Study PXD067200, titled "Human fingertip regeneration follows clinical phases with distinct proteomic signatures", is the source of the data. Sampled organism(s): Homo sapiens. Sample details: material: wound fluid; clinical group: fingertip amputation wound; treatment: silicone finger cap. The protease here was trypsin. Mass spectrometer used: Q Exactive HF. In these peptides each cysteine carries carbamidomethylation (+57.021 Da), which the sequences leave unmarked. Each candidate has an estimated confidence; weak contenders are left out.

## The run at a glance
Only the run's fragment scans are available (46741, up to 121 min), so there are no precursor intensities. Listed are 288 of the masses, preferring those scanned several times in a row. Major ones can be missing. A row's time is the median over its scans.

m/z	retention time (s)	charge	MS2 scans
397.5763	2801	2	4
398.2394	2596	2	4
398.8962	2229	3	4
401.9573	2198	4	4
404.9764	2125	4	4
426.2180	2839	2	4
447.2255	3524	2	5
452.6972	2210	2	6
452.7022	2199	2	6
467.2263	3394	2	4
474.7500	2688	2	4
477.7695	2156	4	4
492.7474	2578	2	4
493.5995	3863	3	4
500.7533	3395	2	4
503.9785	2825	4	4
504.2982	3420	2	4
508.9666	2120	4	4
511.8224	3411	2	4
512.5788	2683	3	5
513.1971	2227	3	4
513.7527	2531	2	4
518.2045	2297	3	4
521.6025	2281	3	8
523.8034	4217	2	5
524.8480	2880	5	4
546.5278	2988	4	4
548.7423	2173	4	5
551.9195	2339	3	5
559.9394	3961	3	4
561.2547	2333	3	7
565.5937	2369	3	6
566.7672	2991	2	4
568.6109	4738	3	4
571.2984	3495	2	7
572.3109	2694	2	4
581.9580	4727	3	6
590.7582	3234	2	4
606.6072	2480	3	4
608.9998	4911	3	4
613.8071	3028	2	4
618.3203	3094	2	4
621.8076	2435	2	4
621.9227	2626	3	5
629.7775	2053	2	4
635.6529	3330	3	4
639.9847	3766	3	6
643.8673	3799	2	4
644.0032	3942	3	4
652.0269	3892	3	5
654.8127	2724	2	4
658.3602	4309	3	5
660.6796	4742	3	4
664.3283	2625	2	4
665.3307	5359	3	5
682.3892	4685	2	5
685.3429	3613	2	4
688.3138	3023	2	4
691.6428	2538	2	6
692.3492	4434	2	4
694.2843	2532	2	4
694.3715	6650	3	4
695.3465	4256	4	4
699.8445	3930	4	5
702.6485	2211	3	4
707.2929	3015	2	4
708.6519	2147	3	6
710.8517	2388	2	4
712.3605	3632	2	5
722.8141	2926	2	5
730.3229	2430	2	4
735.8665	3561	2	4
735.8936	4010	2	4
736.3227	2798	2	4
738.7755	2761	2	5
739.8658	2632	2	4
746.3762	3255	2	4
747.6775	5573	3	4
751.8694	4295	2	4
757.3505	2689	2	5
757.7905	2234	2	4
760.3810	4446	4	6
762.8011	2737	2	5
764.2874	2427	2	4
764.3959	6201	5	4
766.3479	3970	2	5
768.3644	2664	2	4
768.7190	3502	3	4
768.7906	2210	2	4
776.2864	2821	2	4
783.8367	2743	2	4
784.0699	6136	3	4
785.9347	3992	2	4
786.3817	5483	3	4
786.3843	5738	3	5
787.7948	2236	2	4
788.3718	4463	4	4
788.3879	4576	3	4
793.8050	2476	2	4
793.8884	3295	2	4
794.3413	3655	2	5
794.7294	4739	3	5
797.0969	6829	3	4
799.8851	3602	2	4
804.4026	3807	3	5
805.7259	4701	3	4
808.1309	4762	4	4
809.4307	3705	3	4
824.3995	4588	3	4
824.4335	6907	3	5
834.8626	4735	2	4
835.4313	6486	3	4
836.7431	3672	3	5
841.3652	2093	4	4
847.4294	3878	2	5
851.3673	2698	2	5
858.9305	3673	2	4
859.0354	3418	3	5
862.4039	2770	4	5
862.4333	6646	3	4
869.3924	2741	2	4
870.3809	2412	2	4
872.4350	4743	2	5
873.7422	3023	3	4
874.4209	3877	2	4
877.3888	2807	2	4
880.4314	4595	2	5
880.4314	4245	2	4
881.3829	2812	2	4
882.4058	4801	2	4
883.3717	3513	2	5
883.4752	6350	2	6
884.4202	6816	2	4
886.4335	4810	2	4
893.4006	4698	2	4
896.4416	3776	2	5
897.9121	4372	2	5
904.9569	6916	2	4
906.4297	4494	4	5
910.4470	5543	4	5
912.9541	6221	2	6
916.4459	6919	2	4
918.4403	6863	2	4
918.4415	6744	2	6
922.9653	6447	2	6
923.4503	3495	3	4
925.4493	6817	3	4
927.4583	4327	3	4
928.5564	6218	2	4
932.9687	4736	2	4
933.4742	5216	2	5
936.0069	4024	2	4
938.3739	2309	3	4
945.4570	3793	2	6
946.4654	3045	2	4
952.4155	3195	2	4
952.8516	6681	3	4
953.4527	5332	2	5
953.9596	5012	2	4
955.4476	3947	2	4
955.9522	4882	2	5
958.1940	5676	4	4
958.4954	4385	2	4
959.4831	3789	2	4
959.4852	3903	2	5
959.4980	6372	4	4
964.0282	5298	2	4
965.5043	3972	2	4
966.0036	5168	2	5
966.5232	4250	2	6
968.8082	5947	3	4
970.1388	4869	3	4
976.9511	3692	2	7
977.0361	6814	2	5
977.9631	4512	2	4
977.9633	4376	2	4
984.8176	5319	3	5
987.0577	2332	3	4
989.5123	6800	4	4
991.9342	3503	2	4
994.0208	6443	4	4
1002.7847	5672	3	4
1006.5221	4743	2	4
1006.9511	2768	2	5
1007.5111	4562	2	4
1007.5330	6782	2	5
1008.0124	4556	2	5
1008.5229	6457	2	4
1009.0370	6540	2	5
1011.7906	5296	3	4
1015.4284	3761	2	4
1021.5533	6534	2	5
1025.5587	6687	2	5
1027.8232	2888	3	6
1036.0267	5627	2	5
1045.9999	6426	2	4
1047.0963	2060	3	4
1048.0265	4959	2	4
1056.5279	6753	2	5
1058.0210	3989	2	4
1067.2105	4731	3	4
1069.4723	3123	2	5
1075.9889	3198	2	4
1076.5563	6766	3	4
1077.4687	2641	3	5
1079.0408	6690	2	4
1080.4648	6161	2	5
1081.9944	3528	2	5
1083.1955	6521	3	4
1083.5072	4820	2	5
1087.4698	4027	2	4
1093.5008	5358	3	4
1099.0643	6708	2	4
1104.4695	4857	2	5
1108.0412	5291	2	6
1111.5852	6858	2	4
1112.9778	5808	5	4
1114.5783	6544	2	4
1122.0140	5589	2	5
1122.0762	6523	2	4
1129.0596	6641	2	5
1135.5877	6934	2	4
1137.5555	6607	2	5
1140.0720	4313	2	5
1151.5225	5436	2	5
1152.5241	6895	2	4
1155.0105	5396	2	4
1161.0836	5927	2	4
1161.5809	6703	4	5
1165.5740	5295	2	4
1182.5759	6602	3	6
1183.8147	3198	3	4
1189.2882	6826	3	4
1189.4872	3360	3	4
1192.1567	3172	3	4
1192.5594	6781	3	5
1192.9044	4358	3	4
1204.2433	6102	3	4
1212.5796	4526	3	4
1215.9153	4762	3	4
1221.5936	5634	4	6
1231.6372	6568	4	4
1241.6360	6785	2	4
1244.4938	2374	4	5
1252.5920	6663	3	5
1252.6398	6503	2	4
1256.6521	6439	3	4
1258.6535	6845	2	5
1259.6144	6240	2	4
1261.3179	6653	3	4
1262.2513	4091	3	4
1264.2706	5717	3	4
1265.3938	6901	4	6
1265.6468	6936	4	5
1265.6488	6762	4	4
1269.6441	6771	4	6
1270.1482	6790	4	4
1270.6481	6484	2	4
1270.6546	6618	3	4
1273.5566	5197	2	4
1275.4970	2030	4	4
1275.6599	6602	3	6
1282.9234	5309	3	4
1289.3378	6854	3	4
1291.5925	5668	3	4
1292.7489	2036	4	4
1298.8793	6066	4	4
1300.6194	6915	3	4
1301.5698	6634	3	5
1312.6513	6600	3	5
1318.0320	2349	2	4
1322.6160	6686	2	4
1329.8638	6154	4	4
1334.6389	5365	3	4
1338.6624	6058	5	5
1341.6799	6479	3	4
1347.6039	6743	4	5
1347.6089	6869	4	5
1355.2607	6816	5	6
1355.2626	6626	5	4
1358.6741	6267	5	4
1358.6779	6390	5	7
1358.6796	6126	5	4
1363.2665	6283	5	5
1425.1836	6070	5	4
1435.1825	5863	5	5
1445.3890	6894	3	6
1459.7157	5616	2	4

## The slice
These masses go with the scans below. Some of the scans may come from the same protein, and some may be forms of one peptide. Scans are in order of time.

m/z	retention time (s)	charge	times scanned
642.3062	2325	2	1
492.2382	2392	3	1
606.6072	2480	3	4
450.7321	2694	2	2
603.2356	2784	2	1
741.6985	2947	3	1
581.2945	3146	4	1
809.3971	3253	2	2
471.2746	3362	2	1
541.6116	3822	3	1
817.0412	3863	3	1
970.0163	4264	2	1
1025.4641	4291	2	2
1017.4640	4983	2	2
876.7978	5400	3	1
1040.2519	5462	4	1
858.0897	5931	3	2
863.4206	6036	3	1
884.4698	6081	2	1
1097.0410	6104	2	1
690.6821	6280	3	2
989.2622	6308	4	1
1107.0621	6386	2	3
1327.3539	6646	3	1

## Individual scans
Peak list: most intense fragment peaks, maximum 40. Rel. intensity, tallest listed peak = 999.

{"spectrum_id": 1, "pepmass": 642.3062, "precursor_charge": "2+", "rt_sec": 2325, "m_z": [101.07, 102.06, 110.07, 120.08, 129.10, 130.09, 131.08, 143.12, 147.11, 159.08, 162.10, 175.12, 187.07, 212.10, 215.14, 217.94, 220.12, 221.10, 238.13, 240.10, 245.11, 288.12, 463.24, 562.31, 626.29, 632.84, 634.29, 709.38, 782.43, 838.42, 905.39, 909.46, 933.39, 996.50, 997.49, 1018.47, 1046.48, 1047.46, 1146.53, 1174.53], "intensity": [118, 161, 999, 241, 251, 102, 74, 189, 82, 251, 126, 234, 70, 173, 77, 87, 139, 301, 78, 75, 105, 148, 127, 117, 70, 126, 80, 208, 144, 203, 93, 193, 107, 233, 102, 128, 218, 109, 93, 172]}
Best match: TGESAEFVCKR, 99%
Fragment annotation:
imm E	102.06
imm F	120.08
a2	131.08
b2	159.08
y1	175.12
b3	288.12
y3	463.24
y4	562.31
y5	709.38
y6	838.42
y7	909.46
y8	996.50

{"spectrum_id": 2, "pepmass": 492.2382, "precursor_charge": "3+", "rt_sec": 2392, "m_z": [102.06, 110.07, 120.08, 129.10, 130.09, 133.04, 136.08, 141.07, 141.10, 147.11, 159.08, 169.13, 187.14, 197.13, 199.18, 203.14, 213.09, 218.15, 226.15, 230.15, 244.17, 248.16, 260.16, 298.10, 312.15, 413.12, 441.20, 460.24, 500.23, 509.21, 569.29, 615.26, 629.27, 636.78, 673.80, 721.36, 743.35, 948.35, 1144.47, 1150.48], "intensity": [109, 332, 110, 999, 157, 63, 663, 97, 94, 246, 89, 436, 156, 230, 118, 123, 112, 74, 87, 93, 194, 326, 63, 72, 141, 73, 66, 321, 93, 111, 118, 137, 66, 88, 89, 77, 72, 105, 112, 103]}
Best match: KPVDEYKDCHLA, 99%
Fragment annotation:
imm E	102.06
imm H	110.07
imm C(cam)	133.04
imm Y	136.08
y2	203.14
b2	226.15
PVD internal	312.15
DCH internal	413.12
PVDE internal	441.20
y4	500.23
b5	569.29
y5	615.26
b10^2	636.78
y11^2	673.80
y6	743.35
y9	1150.48

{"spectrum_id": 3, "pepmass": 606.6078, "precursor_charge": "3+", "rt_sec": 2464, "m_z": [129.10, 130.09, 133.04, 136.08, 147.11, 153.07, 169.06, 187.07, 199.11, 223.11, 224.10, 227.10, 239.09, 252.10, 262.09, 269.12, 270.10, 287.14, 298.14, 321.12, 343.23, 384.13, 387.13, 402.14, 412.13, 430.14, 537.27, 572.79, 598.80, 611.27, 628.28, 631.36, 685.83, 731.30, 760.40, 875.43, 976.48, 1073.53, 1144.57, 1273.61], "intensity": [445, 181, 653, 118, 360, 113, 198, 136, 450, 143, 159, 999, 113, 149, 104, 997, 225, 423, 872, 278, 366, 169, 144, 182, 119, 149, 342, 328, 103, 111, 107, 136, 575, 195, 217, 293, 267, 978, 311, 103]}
Best match: EGTCPEAPTDECKPVK, 99%
Fragment annotation:
y1-H2O	129.10
y1-NH3	130.09
imm C(cam)	133.04
y1	147.11
b2-H2O	169.06
b2	187.07
PT internal	199.11
PE internal	227.10
TC internal	262.09
PEA internal	298.14
y3	343.23
CPE internal	387.13
b4-H2O	430.14
y9^2	537.27
y10^2	572.79
PEAPTD internal	611.27
y5	631.36
y12^2	685.83
PTDECK internal	731.30
y6	760.40
y7	875.43
y8	976.48
y9	1073.53
y10	1144.57
y11	1273.61

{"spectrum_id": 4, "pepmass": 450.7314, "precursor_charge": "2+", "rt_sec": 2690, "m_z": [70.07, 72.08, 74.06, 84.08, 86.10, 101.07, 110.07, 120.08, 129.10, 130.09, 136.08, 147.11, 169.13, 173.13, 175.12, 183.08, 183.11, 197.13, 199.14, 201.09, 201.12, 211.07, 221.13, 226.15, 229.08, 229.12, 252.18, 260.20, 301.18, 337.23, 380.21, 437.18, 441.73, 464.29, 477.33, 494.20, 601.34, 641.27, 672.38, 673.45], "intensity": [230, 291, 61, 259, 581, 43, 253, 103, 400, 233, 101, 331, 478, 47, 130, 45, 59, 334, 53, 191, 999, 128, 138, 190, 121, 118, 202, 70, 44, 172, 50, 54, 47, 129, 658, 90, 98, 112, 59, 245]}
Best match: [Delta:H(2)C(2)]-DSAHGFLK, 85%
Fragment annotation:
imm K-NH3	84.08
imm L/I	86.10
imm H	110.07
imm F	120.08
y1-H2O	129.10
y1-NH3	130.09
y1	147.11
a2	201.09
b2-H2O	211.07
b2	229.08
y2	260.20
y5^2	301.18
y7^2	380.21
b4	437.18
parent-H2O^2	441.73
y4	464.29
b5	494.20
y5	601.34
b6	641.27
y6	672.38

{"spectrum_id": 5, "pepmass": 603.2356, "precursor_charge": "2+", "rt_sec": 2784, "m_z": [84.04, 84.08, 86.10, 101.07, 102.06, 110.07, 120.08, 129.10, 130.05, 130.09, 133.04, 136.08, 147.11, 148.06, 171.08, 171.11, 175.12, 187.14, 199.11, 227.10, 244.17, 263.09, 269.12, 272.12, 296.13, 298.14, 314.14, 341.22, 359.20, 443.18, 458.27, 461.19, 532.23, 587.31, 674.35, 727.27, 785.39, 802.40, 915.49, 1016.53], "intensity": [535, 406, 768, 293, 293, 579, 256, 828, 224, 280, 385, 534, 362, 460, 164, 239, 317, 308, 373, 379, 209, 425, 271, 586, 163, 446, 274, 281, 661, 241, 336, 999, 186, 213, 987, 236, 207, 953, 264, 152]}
Against scan 3, the neutral mass is about 612.34 Da lighter. Shifted by that mass: scan 3's y6 to 148.06 (y1 here), y7 to 263.09 (y2 here), y9 to 461.19 (y4 here), y10 to 532.23 (y5 here).
Best match: EGTCPEAPTDE, 85%
Fragment annotation:
imm E-H2O	84.04
a1	102.06
y1-H2O	130.05
imm C(cam)	133.04
y1	148.06
y2	263.09
y4-H2O	443.18
y4	461.19
y5	532.23
b7-H2O	727.27

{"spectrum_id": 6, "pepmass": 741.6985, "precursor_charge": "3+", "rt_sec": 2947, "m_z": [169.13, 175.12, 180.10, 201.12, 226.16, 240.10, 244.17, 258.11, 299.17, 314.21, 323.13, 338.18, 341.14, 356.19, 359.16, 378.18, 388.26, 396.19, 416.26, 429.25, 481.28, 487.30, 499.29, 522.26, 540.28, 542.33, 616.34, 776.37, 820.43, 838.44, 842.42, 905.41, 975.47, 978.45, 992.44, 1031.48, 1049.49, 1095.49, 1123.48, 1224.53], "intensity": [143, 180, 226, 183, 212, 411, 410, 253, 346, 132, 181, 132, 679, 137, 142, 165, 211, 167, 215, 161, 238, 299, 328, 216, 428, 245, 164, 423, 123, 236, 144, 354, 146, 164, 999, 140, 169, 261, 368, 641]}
Best match: KPVDEYKDCHLAQVPSHTV, 85%
Fragment annotation:
y2-H2O	201.12
b2	226.16
y3-H2O	338.18
y3	356.19
y5-H2O	522.26
y5	540.28
y8-H2O	820.43
y8	838.44
b14^2	842.42
b8	975.47

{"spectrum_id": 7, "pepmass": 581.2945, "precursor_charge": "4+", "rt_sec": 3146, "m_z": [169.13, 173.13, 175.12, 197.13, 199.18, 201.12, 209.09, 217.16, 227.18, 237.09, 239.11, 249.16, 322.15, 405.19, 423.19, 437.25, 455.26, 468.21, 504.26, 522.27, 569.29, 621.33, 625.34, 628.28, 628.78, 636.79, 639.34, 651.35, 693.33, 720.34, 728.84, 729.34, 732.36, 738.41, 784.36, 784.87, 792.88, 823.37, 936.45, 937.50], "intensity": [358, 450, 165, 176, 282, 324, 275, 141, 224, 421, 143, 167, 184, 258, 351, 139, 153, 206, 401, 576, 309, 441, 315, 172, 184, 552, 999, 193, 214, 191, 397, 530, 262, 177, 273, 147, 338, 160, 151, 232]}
Relative to scan 6, this peptide measures about 99.08 Da heavier. Shifted by that mass: that scan's y3 to 455.26 (y4 here), y5 to 639.34 (y6 here), y8 to 937.50 (y9 here).
Best match: KPVDEYKDCHLAQVPSHTVV, 90%
Fragment annotation:
PV-CO internal	169.13
TV-CO internal	173.13
PV internal	197.13
TV internal	201.12
y2	217.16
HT internal	239.11
PSH internal	322.15
y4-H2O	437.25
y4	455.26
PSHTV internal	522.27
b5	569.29
y6-H2O	621.33
b10-NH3^2	628.28
b10-NH3^2+i	628.78
b10^2	636.79
y6	639.34
b11^2	693.33
b12^2	728.84
b12^2+i	729.34
b6	732.36
y7	738.41
b13-NH3^2	784.36
b13^2	792.88
y9	937.50

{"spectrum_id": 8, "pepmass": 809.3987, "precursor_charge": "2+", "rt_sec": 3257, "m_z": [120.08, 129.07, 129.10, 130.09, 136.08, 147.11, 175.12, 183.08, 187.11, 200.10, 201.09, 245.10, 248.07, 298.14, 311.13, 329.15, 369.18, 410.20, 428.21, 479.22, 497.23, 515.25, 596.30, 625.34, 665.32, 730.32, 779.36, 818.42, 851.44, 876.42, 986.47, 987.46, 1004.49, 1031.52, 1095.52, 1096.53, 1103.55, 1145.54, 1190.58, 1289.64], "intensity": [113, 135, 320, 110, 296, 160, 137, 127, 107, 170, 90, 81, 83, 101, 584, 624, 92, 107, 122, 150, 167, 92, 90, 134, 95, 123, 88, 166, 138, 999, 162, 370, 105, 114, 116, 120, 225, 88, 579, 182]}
Best match: EAQVSVQPNFQQDK, 99%
Fragment annotation:
imm F	120.08
y1-H2O	129.10
y1-NH3	130.09
y1	147.11
b2-H2O	183.08
VS internal	187.11
AQ internal	200.10
b2	201.09
b3-H2O	311.13
b3	329.15
b4-H2O	410.20
b4	428.21
b5-H2O	497.23
b5	515.25
b6-H2O	596.30
y5	665.32
y6	779.36
y7	876.42
y8-H2O	986.47
y8-NH3	987.46
y8	1004.49
y9	1103.55
y10	1190.58
y11	1289.64

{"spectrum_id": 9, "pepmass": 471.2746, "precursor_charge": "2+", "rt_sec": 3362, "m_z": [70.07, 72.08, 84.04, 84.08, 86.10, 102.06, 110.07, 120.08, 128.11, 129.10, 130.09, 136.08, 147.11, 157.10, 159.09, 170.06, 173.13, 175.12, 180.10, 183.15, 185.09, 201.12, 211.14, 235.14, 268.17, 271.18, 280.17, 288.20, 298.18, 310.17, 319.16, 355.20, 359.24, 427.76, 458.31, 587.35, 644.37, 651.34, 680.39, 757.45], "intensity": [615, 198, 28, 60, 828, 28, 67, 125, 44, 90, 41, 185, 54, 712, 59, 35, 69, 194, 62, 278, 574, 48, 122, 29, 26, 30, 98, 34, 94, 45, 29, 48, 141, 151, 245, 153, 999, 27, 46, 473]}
Best match: SPLGEVAIR, 99%
Fragment annotation:
imm P	70.07
imm V	72.08
imm E-H2O	84.04
imm L/I	86.10
imm E	102.06
a2	157.10
y1	175.12
PL-CO internal	183.15
b2	185.09
PL internal	211.14
PLG internal	268.17
y2-NH3	271.18
b3-H2O	280.17
y2	288.20
b3	298.18
b4	355.20
y3	359.24
y8^2	427.76
y4	458.31
y5	587.35
y6	644.37
y7	757.45

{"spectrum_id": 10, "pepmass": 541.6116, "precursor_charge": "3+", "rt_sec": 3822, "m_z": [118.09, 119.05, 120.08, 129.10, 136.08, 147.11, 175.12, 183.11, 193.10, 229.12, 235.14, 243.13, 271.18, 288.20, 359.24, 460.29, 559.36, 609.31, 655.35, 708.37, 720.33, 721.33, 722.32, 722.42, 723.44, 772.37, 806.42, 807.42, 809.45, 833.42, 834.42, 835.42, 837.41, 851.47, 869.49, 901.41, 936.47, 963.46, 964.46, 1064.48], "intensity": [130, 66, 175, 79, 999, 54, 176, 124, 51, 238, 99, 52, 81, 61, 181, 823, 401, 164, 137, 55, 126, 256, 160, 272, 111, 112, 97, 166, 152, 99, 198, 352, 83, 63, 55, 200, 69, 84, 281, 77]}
Best match: KM[Oxidation]YLGYEYVTAIR, 99%
Fragment annotation:
imm Y	136.08
y1	175.12
y2-NH3	271.18
y2	288.20
y3	359.24
y4	460.29
y5	559.36
b5	609.31
b6-CH4SO	708.37
y6	722.42
b6	772.37
b7-CH4SO	837.41
y7	851.47
b7	901.41
b8	1064.48

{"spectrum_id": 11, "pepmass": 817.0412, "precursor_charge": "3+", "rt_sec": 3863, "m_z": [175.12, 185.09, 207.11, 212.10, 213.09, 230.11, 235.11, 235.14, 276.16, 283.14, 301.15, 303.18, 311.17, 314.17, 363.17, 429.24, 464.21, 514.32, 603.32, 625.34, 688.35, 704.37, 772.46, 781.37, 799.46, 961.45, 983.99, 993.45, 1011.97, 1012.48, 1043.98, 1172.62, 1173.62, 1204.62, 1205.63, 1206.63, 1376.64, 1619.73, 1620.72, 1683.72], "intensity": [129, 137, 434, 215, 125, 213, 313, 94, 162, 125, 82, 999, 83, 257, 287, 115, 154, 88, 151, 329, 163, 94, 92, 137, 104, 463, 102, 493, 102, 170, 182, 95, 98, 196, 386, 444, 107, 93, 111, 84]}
Best match: YAQTPANM[Oxidation]FYIVACDNRDQR, 90%
Fragment annotation:
y1	175.12
a2	207.11
b2	235.11
PAN internal	283.14
AQT internal	301.15
y2	303.18
b3	363.17
b4	464.21
y5	688.35
y16-CH4SO^2	961.45
y16^2	993.45
y17-CH4SO^2	1011.97
y17-CH4SO^2+i	1012.48
y17^2	1043.98

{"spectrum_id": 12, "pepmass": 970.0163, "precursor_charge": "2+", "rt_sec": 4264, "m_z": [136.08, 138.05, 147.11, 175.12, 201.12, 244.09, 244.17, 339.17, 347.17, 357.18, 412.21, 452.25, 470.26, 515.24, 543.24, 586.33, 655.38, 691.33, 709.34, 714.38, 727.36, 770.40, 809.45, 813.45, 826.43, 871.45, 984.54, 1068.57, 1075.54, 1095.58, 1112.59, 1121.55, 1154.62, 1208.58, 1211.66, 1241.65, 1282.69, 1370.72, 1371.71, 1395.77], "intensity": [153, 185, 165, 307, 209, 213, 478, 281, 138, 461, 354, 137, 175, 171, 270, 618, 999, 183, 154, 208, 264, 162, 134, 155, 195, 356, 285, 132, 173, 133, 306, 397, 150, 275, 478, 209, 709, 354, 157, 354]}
Best match: no peptide assigned

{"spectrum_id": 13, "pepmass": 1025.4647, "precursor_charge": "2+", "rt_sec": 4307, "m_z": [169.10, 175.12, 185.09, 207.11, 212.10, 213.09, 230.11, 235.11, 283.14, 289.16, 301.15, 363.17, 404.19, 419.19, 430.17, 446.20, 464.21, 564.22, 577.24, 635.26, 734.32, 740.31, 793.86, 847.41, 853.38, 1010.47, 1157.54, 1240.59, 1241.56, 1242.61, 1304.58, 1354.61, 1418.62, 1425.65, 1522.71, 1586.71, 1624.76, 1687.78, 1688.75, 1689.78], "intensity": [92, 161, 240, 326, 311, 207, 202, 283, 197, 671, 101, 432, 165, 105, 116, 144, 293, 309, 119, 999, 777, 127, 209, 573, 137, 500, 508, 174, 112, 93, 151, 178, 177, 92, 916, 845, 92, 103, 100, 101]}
Against scan 11, the neutral mass is about 399.19 Da lighter. Recurring here: that scan's b2, b3, b4 and y1. Shifted by that mass, divided by the ion's charge: that scan's y5 to 289.16 (y2 here), y16^2 to 793.86 (y13^2 here).
Best match: YAQTPANM[Oxidation]FYIVACDNR, 99%
Fragment annotation:
PA internal	169.10
y1	175.12
a2	207.11
QT-H2O internal	212.10
QT internal	230.11
b2	235.11
PAN internal	283.14
y2	289.16
b3	363.17
y3	404.19
PANM[Oxidation] internal	430.17
b4-H2O	446.20
b4	464.21
y4	564.22
PANM[Oxidation]F internal	577.24
y5	635.26
y6	734.32
PANM[Oxidation]FY internal	740.31
y13^2	793.86
y7	847.41
y8	1010.47
y9	1157.54
y10	1304.58
y11	1418.62
y12-CH4SO	1425.65
y13-CH4SO	1522.71
y13	1586.71

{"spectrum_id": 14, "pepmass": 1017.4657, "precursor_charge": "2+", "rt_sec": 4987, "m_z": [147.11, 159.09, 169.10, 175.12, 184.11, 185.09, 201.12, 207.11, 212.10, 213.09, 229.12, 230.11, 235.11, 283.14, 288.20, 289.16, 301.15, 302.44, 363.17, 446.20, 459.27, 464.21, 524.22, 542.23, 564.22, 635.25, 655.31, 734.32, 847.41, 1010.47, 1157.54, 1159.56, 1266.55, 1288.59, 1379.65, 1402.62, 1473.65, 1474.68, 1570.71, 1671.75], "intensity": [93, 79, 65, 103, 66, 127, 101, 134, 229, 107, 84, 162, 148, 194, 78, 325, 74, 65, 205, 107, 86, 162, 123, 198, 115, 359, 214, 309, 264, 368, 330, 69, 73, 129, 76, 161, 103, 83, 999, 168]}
Against scan 13, the neutral mass is about 16.00 Da lighter. Recurring here: that scan's y1, y2, y4, y5, y6, y7, y8 and y9. Moved by the same mass: that scan's y10 to 1288.59, y11 to 1402.62, y13 to 1570.71.
Best match: YAQTPANMFYIVACDNR, 99%
Fragment annotation:
PA internal	169.10
y1	175.12
a2	207.11
QT-H2O internal	212.10
QT internal	230.11
b2	235.11
PAN internal	283.14
y2	289.16
AQT internal	301.15
b3	363.17
b4-H2O	446.20
b4	464.21
y4	564.22
y5	635.25
y6	734.32
y7	847.41
y8	1010.47
y9	1157.54
y10	1288.59
y11	1402.62
y12	1473.65
y13	1570.71
y14	1671.75

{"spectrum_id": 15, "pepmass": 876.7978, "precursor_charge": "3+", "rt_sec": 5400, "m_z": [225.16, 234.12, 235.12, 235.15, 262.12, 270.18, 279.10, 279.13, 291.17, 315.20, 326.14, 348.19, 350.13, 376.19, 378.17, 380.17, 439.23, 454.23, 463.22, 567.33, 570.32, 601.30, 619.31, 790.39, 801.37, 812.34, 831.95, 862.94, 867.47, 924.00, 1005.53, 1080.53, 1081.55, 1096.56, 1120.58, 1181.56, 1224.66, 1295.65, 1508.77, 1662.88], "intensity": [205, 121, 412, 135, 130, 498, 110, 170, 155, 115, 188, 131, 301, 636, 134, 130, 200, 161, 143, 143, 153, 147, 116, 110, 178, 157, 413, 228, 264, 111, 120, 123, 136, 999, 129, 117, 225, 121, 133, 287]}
Best match: GLVYDAYLAPNNLKPVVAEFYGSK, 90%
Fragment annotation:
b3	270.18
YD internal	279.10
y3	291.17
PNN internal	326.14
AYL internal	348.19
YDA internal	350.13
VYD internal	378.17
PNNL internal	439.23
y4	454.23
DAYL internal	463.22
PNNLK internal	567.33
y5	601.30
b6	619.31
y7	801.37
y15^2	831.95
y16^2	867.47
y17^2	924.00
y18^2	1005.53
y10	1096.56
y11	1224.66
y15	1662.88

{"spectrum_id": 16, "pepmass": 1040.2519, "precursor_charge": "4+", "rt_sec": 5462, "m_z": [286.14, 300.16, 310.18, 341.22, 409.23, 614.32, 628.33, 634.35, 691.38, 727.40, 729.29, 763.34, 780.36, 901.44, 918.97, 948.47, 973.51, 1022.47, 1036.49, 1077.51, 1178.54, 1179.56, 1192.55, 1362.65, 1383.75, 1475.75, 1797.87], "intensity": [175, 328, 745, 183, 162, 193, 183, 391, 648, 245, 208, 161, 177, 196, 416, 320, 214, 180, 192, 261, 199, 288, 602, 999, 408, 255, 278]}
Best match: IADISQVYTQNAEMRPLGCCM[Oxidation]ILIGIDEEQGPQVYK selected as M+2, 35% or IADISQVYTQNAEM[Oxidation]RPLGCCMILIGIDEEQGPQVYK selected as M+2, 35% or IADISQVYTQN[Deamidated]AEM[Oxidation]RPLGCCMILIGIDEEQGPQVYK selected as M+1, 15%
Fragment annotation for the leading candidate:
GID internal	286.14
b3	300.16
y2	310.18
b6	628.33
y5	634.35
y6	691.38
b7	727.40
y8	948.47
b9-H2O	973.51
y9	1077.51
y10	1192.55
y12	1362.65
y13	1475.75

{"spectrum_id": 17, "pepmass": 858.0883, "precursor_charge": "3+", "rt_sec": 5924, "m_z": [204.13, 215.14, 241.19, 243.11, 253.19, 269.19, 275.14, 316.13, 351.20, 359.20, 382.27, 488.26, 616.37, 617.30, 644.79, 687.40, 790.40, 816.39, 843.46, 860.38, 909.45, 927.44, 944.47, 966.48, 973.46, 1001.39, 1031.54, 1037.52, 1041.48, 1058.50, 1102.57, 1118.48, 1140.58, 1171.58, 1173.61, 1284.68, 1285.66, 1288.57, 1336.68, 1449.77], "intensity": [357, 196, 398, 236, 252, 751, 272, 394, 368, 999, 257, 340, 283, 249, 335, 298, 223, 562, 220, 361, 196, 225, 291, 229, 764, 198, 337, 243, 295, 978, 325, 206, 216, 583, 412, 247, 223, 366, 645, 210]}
Best match: [Acetyl]-SMGGKEDLIWELLNQAQEHFGK, 60%
Fragment annotation:
y2	204.13
b5-H2O^2	243.11
WE internal	316.13
y3	351.20
y4	488.26
y5	617.30
b11^2	644.79
y7	816.39
b8	860.38
y8-NH3	927.44
y8	944.47
b9	973.46
y9-NH3	1041.48
y9	1058.50
y10	1171.58
y11	1284.68
b11	1288.57

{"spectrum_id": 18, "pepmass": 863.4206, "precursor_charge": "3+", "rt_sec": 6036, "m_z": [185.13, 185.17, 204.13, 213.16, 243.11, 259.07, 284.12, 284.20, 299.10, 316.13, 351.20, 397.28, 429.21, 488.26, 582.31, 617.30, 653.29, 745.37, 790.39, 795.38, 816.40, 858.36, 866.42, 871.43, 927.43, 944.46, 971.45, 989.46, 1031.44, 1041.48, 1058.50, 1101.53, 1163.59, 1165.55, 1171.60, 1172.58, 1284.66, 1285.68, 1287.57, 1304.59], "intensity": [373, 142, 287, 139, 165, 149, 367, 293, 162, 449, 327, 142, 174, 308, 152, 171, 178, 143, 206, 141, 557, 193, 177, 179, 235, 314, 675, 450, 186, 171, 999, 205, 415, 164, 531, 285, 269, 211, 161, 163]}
Best match: [Acetyl]-SM[Oxidation]GGKEDLIWELLNQAQEHFGK, 90%
Fragment annotation:
y2	204.13
NQ internal	243.11
b2-H2O	259.07
b6-NH3^2	316.13
y3	351.20
IWE internal	429.21
y4	488.26
y5	617.30
y6	745.37
y7	816.40
b8-H2O	858.36
y8-NH3	927.43
y8	944.46
b9-H2O	971.45
b9	989.46
y9-NH3	1041.48
y9	1058.50
y10	1171.60
y11	1284.66
b11-NH3	1287.57
b11	1304.59

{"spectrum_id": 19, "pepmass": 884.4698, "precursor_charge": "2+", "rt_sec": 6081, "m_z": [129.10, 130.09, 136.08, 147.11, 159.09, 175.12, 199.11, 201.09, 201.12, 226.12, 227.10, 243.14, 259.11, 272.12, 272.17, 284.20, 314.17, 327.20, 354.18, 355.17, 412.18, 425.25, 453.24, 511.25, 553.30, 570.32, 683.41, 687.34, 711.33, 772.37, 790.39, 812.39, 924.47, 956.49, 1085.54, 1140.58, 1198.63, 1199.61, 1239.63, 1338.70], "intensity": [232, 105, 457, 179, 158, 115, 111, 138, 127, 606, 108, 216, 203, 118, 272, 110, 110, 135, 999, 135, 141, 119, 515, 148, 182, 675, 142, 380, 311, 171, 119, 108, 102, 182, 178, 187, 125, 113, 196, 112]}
Best match: EALAQCVLAEIPQQVV, 90%
Fragment annotation:
b2	201.09
VLA internal	284.20
b3	314.17
y3-H2O	327.20
PQQ internal	354.18
y5-NH3	553.30
y5	570.32
y6	683.41
b7	772.37
b9	956.49
b10	1085.54
b11	1198.63

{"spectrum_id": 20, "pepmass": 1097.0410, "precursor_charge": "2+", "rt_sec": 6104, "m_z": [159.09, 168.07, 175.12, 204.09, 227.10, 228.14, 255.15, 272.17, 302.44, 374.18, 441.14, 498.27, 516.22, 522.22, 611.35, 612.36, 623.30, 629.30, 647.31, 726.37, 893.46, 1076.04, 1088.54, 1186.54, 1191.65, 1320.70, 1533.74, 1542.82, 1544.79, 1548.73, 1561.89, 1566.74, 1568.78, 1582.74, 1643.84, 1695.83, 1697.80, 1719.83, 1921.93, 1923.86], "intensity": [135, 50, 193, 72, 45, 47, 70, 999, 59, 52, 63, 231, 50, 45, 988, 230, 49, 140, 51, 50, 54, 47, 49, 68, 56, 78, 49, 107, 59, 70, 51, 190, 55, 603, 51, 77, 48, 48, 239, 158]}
Best match: SAGWNIPIGLLYCDLPEPR plus a sodium ion in place of a proton (+21.982 Da), site not determined, 40%
Fragment annotation:
imm W	159.09
y1	175.12
PE internal	227.10
NI internal	228.14
y2-NH3	255.15
y2	272.17
y4	498.27
b5	516.22
y5	611.35
b6	629.30
parent-NH3^2	1088.54
b14	1582.74
b15	1695.83
b17	1921.93

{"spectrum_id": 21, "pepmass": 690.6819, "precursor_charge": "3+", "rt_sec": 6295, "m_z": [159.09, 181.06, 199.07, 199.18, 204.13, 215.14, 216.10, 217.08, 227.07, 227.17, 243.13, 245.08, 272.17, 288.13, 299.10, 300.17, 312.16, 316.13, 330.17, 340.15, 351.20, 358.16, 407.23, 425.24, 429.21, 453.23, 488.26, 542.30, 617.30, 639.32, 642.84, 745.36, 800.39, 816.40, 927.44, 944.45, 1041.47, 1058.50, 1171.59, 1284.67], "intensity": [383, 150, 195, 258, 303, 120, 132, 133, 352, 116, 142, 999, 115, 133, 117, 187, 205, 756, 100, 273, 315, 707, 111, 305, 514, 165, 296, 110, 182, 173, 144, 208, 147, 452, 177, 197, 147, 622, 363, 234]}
Compared with scan 18, the neutral mass is about 518.22 Da lighter. Recurring here: that scan's y4, y5, y6, y7, y8, y9, y10 and y11.
Best match: EDLIWELLNQAQEHFGK, 99%
Fragment annotation:
imm W	159.09
LI-CO internal	199.18
y2	204.13
EL-CO internal	215.14
a2	217.08
b2-H2O	227.07
LI internal	227.17
EL internal	243.13
b2	245.08
IW-CO internal	272.17
WE-CO internal	288.13
IW internal	300.17
WE internal	316.13
a3	330.17
b3-H2O	340.15
y3	351.20
b3	358.16
IWE internal	429.21
b4-H2O	453.23
y4	488.26
LIWE internal	542.30
y5	617.30
b5-H2O	639.32
y11^2	642.84
y6	745.36
y13^2	800.39
y7	816.40
y8-NH3	927.44
y8	944.45
y9-NH3	1041.47
y9	1058.50
y10	1171.59
y11	1284.67

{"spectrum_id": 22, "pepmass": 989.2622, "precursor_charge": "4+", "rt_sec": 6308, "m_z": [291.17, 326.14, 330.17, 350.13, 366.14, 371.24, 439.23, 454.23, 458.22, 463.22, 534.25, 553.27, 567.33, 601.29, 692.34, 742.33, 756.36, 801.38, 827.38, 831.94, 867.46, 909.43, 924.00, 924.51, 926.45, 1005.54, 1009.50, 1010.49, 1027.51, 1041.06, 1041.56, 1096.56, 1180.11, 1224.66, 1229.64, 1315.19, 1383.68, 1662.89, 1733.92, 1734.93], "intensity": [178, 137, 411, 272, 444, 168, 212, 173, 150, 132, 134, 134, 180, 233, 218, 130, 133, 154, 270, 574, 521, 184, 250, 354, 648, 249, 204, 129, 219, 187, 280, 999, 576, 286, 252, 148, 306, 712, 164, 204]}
Relative to scan 15, this peptide measures about 1325.65 Da heavier. The peaks in common include that scan's y7, y10, y11, y15, y15^2, y16^2, y17^2 and y18^2.
Best match: AIAANEADAVTLDAGLVYDAYLAPNNLKPVVAEFYGSK, 90%
Fragment annotation:
y3	291.17
PNN internal	326.14
TLD internal	330.17
YDA internal	350.13
PNNL internal	439.23
y4	454.23
DAYL internal	463.22
b6-NH3	553.27
PNNLK internal	567.33
y5	601.29
b8	756.36
y7	801.38
y15^2	831.94
y16^2	867.46
b10-NH3	909.43
y17^2	924.00
y17^2+i	924.51
b10	926.45
y18^2	1005.54
b11-H2O	1009.50
b11-NH3	1010.49
b11	1027.51
y19^2	1041.06
y19^2+i	1041.56
y10	1096.56
y21^2	1180.11
y11	1224.66
y22^2	1229.64
b15	1383.68
y15	1662.89
y16	1733.92
y16+i	1734.93

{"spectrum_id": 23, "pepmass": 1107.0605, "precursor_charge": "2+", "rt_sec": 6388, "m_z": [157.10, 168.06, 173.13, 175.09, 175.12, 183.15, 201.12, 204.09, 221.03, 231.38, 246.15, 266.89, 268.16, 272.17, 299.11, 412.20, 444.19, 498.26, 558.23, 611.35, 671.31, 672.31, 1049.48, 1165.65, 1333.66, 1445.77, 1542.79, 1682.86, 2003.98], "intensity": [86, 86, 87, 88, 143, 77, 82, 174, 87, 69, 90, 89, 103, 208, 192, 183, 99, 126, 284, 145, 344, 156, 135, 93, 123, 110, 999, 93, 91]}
Best match: [Acetyl]-SAGWNIPIGLLYCDLPEPR, 85%
Fragment annotation:
y1	175.12
y2	272.17
b4	444.19
y4	498.26
b5	558.23
y5	611.35
b6	671.31
y8	1049.48
y12	1445.77
y13	1542.79

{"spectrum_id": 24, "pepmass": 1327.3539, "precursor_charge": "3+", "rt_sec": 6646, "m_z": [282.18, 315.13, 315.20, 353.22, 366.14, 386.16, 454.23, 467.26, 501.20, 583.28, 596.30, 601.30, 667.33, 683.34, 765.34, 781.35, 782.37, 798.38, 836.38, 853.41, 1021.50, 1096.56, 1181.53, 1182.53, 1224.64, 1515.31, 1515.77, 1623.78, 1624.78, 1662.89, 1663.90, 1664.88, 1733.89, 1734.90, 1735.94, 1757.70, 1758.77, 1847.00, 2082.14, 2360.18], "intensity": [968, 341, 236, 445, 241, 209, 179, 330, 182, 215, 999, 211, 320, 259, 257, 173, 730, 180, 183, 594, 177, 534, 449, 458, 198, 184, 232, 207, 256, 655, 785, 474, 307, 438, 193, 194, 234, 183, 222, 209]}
Best match: [Delta:H(2)C(2)]-AIAANEADAVTLDAGLVYDAYLAPNNLKPVVAEFYGSK, 40%
Fragment annotation:
b3	282.18
ANE internal	315.13
b4	353.22
AANE internal	386.16
y4	454.23
b5	467.26
y5-H2O	583.28
b6	596.30
y5	601.30
b7	667.33
b8-NH3	765.34
b8	782.37
b9-NH3	836.38
b9	853.41
y10	1096.56
y11	1224.64
y15	1662.89
y15+i	1663.90
y16	1733.89
y16+i	1734.90
y17	1847.00

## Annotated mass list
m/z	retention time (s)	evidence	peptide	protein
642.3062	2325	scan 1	TGESAEFVCKR	CFHR1
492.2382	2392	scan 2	KPVDEYKDCHLA	TF
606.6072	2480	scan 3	EGTCPEAPTDECKPVK	TF
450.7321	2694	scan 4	[Delta:H(2)C(2)]-DSAHGFLK	TF
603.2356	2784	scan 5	EGTCPEAPTDE	TF
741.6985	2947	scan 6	KPVDEYKDCHLAQVPSHTV	TF
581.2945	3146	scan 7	KPVDEYKDCHLAQVPSHTVV	TF
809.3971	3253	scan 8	EAQVSVQPNFQQDK	PTGDS
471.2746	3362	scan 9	SPLGEVAIR	CPNE3
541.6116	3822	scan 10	KM[Oxidation]YLGYEYVTAIR	TF
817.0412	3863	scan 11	YAQTPANM[Oxidation]FYIVACDNRDQR	RNASE2
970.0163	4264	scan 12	unknown	-
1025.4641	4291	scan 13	YAQTPANM[Oxidation]FYIVACDNR	RNASE2
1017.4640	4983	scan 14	YAQTPANMFYIVACDNR	RNASE2
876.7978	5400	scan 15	GLVYDAYLAPNNLKPVVAEFYGSK	TF
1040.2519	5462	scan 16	IADISQVYTQNAEMRPLGCCM[Oxidation]ILIGIDEEQGPQVYK selected as M+2 (modification uncertain)	PSMA6
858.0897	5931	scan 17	[Acetyl]-SMGGKEDLIWELLNQAQEHFGK (uncertain)	TF, if the peptide is right
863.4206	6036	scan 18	[Acetyl]-SM[Oxidation]GGKEDLIWELLNQAQEHFGK	TF
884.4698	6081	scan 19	EALAQCVLAEIPQQVV	CPNE3
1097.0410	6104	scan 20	SAGWNIPIGLLYCDLPEPR, carrying a sodium ion in place of a proton (+21.982 Da) at an undetermined site (only a guess)	TF, if the peptide is right
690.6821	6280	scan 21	EDLIWELLNQAQEHFGK	TF
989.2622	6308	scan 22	AIAANEADAVTLDAGLVYDAYLAPNNLKPVVAEFYGSK	TF
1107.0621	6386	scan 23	[Acetyl]-SAGWNIPIGLLYCDLPEPR	TF
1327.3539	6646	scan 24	[Delta:H(2)C(2)]-AIAANEADAVTLDAGLVYDAYLAPNNLKPVVAEFYGSK (only a guess)	TF, if the peptide is right

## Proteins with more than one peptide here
- Scans 2, 3, 4, 5, 6, 7, 10, 15, 18, 21, 22 and 23: 12 peptides of Serotransferrin (TF, P02787). These scans cover residues 70-107, 144-162, 252-271, 274-295, 316-323, 331-343 and 347-362 of its 698 residues. Scans 17, 20 and 24 may belong here too.
- Scans 9 and 19: 2 peptides of Copine-3 (CPNE3, O75131). These scans cover residues 476-484 and 501-516 of its 537 residues.
- Scans 11, 13 and 14: 2 peptides of Non-secretory ribonuclease (RNASE2, P10153). These scans cover residues 125-144 of its 161 residues.